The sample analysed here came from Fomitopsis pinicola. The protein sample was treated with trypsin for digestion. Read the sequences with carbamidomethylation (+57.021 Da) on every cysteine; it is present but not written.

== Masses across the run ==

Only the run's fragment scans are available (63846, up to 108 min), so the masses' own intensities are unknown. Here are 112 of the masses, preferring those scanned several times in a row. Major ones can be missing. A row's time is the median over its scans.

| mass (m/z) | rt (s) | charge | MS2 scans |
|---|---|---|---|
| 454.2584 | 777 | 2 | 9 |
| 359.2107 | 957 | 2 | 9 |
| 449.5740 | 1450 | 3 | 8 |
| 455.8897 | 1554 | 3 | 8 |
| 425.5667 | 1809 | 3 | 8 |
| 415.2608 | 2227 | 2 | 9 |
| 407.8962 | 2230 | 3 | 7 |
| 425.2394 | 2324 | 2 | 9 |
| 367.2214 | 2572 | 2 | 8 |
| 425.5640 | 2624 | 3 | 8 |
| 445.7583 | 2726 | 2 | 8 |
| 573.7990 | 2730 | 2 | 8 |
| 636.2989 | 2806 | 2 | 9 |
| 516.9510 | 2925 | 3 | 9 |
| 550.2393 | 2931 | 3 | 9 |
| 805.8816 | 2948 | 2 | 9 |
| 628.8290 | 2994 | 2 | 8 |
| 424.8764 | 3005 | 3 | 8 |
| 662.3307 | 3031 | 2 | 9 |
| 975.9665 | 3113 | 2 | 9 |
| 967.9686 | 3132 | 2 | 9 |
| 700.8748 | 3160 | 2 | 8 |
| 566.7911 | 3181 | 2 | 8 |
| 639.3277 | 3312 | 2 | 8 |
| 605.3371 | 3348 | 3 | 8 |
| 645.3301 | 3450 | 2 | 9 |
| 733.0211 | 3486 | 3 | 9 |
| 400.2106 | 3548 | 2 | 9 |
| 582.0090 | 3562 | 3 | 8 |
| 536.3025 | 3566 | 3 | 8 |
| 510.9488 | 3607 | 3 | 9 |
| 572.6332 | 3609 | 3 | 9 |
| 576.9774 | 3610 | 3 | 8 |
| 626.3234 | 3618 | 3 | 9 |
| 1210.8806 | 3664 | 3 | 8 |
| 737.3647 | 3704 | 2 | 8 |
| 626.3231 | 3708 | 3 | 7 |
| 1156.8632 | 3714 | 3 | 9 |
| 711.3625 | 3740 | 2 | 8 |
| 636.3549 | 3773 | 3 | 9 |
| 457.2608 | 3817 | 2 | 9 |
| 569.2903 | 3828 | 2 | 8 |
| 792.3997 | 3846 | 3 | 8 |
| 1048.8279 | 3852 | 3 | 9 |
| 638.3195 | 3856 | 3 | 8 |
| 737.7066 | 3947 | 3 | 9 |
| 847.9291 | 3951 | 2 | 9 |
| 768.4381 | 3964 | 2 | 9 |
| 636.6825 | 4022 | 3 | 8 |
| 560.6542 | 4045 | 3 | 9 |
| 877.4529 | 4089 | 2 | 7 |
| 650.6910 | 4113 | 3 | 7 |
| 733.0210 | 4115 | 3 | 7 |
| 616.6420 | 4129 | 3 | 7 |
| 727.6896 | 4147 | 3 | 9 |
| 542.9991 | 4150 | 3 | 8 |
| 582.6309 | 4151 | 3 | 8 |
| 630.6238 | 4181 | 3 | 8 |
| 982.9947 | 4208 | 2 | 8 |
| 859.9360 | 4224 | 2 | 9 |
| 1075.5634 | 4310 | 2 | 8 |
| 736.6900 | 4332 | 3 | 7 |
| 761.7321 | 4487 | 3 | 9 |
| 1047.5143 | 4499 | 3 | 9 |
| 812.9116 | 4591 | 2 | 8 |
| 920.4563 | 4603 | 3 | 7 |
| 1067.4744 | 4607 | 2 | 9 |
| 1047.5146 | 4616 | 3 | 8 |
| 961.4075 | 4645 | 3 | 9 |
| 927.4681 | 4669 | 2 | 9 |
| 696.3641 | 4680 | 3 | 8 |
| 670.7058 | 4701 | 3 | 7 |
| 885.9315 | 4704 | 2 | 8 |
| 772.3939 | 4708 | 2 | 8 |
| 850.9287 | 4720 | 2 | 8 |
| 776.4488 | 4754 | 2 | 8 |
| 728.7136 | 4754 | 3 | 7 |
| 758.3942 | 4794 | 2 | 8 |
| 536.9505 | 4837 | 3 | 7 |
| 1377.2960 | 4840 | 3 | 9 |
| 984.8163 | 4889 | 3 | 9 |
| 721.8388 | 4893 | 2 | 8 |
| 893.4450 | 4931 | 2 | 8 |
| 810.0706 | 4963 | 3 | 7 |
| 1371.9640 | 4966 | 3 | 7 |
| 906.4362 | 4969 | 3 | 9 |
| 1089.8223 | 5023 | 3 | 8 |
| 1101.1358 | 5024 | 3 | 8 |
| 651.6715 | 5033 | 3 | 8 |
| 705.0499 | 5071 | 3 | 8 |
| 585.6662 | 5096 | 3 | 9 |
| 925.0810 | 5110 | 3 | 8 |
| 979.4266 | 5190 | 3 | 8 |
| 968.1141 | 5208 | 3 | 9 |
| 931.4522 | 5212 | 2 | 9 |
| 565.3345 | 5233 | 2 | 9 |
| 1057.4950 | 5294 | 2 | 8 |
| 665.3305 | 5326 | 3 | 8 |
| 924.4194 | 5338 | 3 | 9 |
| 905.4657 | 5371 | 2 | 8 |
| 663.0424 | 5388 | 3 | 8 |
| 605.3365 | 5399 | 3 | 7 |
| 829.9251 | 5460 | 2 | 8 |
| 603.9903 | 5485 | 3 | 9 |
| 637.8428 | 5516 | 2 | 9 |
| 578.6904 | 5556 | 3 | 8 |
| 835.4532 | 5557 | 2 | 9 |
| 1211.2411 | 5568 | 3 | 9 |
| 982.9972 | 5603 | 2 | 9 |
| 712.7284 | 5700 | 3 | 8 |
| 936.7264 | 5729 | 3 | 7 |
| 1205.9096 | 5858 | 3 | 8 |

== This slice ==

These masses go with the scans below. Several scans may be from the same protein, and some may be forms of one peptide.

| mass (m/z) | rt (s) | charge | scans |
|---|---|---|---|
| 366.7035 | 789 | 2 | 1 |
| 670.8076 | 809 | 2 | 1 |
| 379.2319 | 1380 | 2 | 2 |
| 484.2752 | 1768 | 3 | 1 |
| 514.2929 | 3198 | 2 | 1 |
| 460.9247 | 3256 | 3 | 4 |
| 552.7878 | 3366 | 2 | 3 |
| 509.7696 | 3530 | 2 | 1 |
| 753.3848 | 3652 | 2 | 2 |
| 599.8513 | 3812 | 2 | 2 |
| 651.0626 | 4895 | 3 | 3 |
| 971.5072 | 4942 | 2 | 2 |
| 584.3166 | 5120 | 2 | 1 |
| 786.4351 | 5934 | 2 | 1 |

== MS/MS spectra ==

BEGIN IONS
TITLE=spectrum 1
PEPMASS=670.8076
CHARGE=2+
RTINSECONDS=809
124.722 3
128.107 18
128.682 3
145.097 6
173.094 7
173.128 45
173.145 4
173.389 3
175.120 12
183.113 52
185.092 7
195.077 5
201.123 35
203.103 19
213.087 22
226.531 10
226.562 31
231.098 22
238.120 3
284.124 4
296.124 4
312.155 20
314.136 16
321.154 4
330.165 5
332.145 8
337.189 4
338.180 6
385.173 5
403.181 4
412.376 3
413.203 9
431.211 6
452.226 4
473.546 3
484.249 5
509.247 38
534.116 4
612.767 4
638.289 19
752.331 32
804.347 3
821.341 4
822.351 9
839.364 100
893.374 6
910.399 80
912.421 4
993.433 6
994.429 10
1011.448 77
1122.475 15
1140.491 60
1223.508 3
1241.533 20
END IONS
Proposed peptides: {"VTETASNEGNYR": "confident"}
Explained peaks:
175.120 → y1
338.180 → y2
452.226 → y3
509.247 → y4
638.289 → y5
752.331 → y6
839.364 → y7
910.399 → y8
1011.448 → y9
1140.491 → y10
1241.533 → y11
201.123 → b2
330.165 → b3
431.211 → b4
321.154 → y2-NH3
893.374 → y8-NH3
993.433 → y9-H2O
994.429 → y9-NH3
1122.475 → y10-H2O
183.113 → b2-H2O
312.155 → b3-H2O
413.203 → b4-H2O
173.128 → a2
145.097 → internal TA-CO
173.094 → internal TA
203.103 → internal TE-CO
213.087 → internal TE-H2O
231.098 → internal TE
314.136 → internal TET-H2O
332.145 → internal TET
403.181 → internal TETA

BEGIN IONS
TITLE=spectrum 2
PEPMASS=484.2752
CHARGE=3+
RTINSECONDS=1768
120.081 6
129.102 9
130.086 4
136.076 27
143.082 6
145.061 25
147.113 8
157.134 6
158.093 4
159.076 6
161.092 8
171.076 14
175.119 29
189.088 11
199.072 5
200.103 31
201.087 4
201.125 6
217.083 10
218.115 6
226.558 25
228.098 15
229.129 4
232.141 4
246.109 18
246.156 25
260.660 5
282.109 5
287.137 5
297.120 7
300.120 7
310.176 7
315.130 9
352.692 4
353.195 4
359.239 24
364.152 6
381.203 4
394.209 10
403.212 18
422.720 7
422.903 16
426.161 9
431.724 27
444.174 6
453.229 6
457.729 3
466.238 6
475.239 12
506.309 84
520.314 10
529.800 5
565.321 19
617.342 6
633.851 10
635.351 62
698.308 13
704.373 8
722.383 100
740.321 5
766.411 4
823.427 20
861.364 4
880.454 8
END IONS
Proposed peptides: {"ALHALRDELVSAR": "leaning"}
Explained peaks:
175.119 → y1
246.156 → y2
529.800 → y9^2
565.321 → y10^2
633.851 → y11^2
422.903 → y11^3
506.309 → b5
158.093 → y1-NH3
229.129 → y2-NH3
157.134 → a2
Apparently also in the isolation window: SGTSEFLAR [z=2] - b2 145.061, b3 246.109, y3 359.239, y5 635.351, y6 722.383, y7 823.427, y8 880.454

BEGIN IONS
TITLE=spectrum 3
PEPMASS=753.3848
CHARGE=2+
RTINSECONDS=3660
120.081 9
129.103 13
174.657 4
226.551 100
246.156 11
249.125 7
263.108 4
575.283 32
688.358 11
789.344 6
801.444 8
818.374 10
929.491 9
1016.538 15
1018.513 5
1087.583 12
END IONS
Proposed peptides: {"AAFEASQLIPSSER": "fairly confident"}
Explained peaks:
575.283 → y5
688.358 → y6
801.444 → y7
929.491 → y8
1016.538 → y9
1087.583 → y10
120.081 → F immonium

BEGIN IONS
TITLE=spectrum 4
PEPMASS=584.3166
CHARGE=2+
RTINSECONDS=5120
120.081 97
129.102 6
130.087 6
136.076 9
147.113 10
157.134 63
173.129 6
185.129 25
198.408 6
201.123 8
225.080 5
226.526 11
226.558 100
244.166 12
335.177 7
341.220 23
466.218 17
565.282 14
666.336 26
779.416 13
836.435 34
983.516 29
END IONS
Proposed peptides: {"ALFGLTVMGMK": "confident"}
Explained peaks:
147.113 → y1
335.177 → y3
466.218 → y4
565.282 → y5
666.336 → y6
779.416 → y7
836.435 → y8
983.516 → y9
185.129 → b2
129.102 → y1-H2O
130.087 → y1-NH3
157.134 → a2
173.129 → internal TV-CO
201.123 → internal TV
120.081 → F immonium

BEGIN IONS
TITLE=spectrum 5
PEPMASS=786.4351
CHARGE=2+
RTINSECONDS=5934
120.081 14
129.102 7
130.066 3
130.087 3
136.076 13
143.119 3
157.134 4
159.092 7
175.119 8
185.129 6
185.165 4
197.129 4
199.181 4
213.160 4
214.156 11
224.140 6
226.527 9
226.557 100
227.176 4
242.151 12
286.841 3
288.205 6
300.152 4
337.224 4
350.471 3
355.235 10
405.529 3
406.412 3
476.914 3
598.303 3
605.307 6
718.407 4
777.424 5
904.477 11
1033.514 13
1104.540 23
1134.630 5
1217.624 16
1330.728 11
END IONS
Proposed peptides: {"QLLLAEWIMGELR": "confident"}
Explained peaks:
175.119 → y1
288.205 → y2
605.307 → y5
904.477 → y7
1033.514 → y8
1104.540 → y9
1217.624 → y10
1330.728 → y11
242.151 → b2
355.235 → b3
224.140 → b2-H2O
337.224 → b3-H2O
214.156 → a2
777.424 → prec-H2O^2
157.134 → internal LA-CO
185.129 → internal LA
199.181 → internal LL-CO
227.176 → internal LL
159.092 → W immonium

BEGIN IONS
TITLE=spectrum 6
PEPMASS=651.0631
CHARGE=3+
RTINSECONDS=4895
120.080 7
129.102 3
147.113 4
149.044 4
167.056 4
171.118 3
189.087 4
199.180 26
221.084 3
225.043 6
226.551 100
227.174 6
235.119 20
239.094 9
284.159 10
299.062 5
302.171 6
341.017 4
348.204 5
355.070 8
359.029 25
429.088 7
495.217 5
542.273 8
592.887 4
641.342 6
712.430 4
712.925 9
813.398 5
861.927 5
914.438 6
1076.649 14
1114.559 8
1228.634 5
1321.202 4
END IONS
Proposed peptides: {"STLLLPHIPHILELVQK": "fairly confident"}
Explained peaks:
147.113 → y1
1076.649 → y9
712.430 → y12^2
189.087 → b2
302.171 → b3
129.102 → y1-H2O
284.159 → b3-H2O

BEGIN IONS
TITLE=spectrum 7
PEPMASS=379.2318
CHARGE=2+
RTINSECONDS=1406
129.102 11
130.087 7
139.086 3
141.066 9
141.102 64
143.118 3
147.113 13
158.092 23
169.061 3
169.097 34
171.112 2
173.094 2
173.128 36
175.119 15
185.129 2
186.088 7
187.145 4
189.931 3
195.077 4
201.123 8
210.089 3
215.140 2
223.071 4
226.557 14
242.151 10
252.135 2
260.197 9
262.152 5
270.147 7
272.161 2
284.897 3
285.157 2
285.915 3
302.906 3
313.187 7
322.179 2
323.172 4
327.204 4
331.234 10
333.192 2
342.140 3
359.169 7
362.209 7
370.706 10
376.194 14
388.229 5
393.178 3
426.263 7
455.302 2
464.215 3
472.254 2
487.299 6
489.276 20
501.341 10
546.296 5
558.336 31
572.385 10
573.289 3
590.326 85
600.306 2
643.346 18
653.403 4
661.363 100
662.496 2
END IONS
Proposed peptides: {"NAAGLALK": "fairly confident"}
Explained peaks:
147.113 → y1
260.197 → y2
331.234 → y3
501.341 → y5
186.088 → b2
129.102 → y1-H2O
130.087 → y1-NH3
169.061 → b2-NH3
158.092 → a2

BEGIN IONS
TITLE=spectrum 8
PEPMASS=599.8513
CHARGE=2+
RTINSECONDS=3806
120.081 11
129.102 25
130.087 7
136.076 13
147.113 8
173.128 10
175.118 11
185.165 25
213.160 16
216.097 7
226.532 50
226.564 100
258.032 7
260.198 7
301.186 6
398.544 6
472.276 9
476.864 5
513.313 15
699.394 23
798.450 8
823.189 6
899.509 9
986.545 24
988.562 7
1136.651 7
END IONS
Proposed peptides: {"VLSTVWPAVAR": "confident"}
Explained peaks:
175.118 → y1
513.313 → y5
699.394 → y6
899.509 → y8
986.545 → y9
213.160 → b2
185.165 → a2

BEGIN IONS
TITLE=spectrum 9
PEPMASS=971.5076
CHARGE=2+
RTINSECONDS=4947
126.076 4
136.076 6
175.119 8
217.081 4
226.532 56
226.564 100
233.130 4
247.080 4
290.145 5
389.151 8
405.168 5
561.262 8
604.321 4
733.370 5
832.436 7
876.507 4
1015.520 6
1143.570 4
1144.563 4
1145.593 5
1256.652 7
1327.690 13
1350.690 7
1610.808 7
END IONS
Proposed peptides: {"MEQLLALQNQIVGVDDR": "confident"}
Explained peaks:
175.119 → y1
290.145 → y2
405.168 → y3
561.262 → y5
1015.520 → y9
1143.570 → y10
1256.652 → y11
1327.690 → y12
389.151 → b3
1144.563 → y10+i

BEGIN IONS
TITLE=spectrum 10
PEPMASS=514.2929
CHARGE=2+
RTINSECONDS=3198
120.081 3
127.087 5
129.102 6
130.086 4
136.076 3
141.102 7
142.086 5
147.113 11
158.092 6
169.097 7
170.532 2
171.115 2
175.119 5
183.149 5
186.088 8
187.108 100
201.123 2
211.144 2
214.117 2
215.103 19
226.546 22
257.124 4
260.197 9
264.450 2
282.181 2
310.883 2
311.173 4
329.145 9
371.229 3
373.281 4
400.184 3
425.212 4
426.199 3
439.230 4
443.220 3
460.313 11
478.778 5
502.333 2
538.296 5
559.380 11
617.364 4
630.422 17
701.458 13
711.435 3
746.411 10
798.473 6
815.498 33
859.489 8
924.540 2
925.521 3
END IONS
Proposed peptides: {"APLEDTLLR": "fairly confident"}
Explained peaks:
175.119 → y1
502.333 → y4
617.364 → y5
746.411 → y6
859.489 → y7
478.778 → y8^2
169.097 → b2
282.181 → b3
158.092 → y1-NH3
141.102 → a2

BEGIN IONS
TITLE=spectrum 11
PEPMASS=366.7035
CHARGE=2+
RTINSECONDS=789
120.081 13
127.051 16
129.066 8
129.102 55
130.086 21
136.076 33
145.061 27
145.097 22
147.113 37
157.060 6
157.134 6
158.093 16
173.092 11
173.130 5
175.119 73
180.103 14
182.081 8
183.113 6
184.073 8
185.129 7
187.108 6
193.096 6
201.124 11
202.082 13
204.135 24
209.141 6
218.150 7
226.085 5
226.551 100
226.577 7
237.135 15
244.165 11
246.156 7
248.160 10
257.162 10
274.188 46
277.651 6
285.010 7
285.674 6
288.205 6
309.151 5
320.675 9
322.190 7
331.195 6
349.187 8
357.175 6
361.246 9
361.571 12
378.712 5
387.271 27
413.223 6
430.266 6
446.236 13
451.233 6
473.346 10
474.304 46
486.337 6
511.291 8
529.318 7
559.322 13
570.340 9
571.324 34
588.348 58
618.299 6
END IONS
Proposed peptides: {"GSNSLVR": "fairly confident"}
Explained peaks:
175.119 → y1
274.188 → y2
387.271 → y3
474.304 → y4
588.348 → y5
145.061 → b2
158.093 → y1-NH3
257.162 → y2-NH3
570.340 → y5-H2O
571.324 → y5-NH3
285.674 → y5-H2O^2
127.051 → b2-H2O

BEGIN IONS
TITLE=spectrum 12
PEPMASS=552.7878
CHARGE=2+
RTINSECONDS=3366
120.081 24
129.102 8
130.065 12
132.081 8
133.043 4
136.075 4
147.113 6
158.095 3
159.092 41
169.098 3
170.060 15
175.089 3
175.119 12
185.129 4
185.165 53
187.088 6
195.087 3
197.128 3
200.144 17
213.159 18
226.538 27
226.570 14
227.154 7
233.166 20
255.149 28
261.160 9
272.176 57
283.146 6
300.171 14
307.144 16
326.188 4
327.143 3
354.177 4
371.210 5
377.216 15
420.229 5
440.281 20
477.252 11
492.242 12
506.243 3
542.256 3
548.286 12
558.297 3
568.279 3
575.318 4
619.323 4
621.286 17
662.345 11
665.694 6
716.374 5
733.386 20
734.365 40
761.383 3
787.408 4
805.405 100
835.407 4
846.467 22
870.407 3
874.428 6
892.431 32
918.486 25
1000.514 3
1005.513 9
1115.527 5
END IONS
Proposed peptides: {"WLALEDTTR": "confident"}
Explained peaks:
175.119 → y1
377.216 → y3
492.242 → y4
621.286 → y5
734.365 → y6
805.405 → y7
918.486 → y8
300.171 → b2
371.210 → b3
158.095 → y1-NH3
787.408 → y7-H2O
272.176 → a2
159.092 → W immonium
Apparently also in the isolation window: VLGTWAGLCK [z=2] - y1 147.113, b2 213.159, y2 307.144, y3 420.229, y4 477.252, y5 548.286, y8 892.431, y9 1005.513

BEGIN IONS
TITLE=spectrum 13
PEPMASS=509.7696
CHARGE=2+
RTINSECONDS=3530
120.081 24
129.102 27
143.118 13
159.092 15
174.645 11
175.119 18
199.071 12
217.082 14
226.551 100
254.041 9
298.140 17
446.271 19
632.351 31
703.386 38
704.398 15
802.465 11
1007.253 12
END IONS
Proposed peptides: {"DTVAWTLGR": "confident"}
Explained peaks:
175.119 → y1
446.271 → y4
632.351 → y5
703.386 → y6
802.465 → y7
217.082 → b2
199.071 → b2-H2O
298.140 → b3-H2O
159.092 → W immonium

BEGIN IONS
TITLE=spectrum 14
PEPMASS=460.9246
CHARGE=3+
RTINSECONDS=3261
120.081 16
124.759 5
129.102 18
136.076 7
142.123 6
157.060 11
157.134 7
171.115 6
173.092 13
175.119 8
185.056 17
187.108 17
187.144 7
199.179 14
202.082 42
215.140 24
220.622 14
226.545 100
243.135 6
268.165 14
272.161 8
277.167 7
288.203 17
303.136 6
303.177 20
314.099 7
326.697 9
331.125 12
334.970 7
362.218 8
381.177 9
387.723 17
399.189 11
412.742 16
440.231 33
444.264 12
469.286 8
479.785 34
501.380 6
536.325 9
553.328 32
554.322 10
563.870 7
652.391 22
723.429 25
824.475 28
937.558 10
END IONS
Proposed peptides: {"SNEILTAVIHGAR": "confident"}
Explained peaks:
175.119 → y1
303.177 → y3
440.231 → y4
220.622 → y4^2
553.328 → y5
277.167 → y5^2
652.391 → y6
326.697 → y6^2
723.429 → y7
362.218 → y7^2
824.475 → y8
412.742 → y8^2
937.558 → y9
469.286 → y9^2
202.082 → b2
331.125 → b3
185.056 → b2-NH3
314.099 → b3-NH3
303.136 → a3
171.115 → internal AV
173.092 → internal TA
187.144 → internal LT-CO
215.140 → internal LT
243.135 → internal EI
272.161 → internal TAV

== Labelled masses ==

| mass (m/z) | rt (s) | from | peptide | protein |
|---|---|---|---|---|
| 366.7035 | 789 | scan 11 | GSNSLVR | glutamate-5-semialdehyde dehydrogenase (S8ECU8) |
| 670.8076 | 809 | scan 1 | VTETASNEGNYR | Importin-95 (S8F6Q1) |
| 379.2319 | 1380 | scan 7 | NAAGLALK | Importin-95 (S8F6Q1) |
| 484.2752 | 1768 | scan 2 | ALHALRDELVSAR (uncertain) | glutamate-5-semialdehyde dehydrogenase (S8ECU8), if the peptide is right |
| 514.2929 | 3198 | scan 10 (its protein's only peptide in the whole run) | APLEDTLLR | Protein-S-isoprenylcysteine O-methyltransferase (S8EBA3) (rests on one peptide) |
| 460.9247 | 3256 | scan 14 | SNEILTAVIHGAR | Importin-95 (S8F6Q1) |
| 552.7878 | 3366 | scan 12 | WLALEDTTR | Importin-95 (S8F6Q1) |
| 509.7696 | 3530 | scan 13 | DTVAWTLGR | Importin-95 (S8F6Q1) |
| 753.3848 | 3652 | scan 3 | AAFEASQLIPSSER | glutamate-5-semialdehyde dehydrogenase (S8ECU8) |
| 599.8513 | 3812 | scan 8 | VLSTVWPAVAR | glutamate-5-semialdehyde dehydrogenase (S8ECU8) |
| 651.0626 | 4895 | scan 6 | STLLLPHIPHILELVQK | Importin-95 (S8F6Q1) |
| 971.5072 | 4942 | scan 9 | MEQLLALQNQIVGVDDR | Importin-95 (S8F6Q1) |
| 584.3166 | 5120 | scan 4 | ALFGLTVMGMK | Importin-95 (S8F6Q1) |
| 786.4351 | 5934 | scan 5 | QLLLAEWIMGELR | Importin-95 (S8F6Q1) |

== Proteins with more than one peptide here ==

- Scans 1, 4, 5, 6, 7, 9, 12, 13 and 14: 9 peptides of Importin-95 (FOMPIDRAFT_1025098, S8F6Q1, Fomitopsis schrenkii). These scans cover residues 55-62, 80-88, 170-182, 259-269, 426-434, 509-520, 553-569, 776-792 and 825-837 of its 862 residues.
- Scans 3, 8 and 11: 3 peptides of glutamate-5-semialdehyde dehydrogenase (FOMPIDRAFT_135963, S8ECU8, Fomitopsis schrenkii). These scans cover residues 18-31, 211-217 and 275-285 of its 463 residues. Scan 2 may belong here too.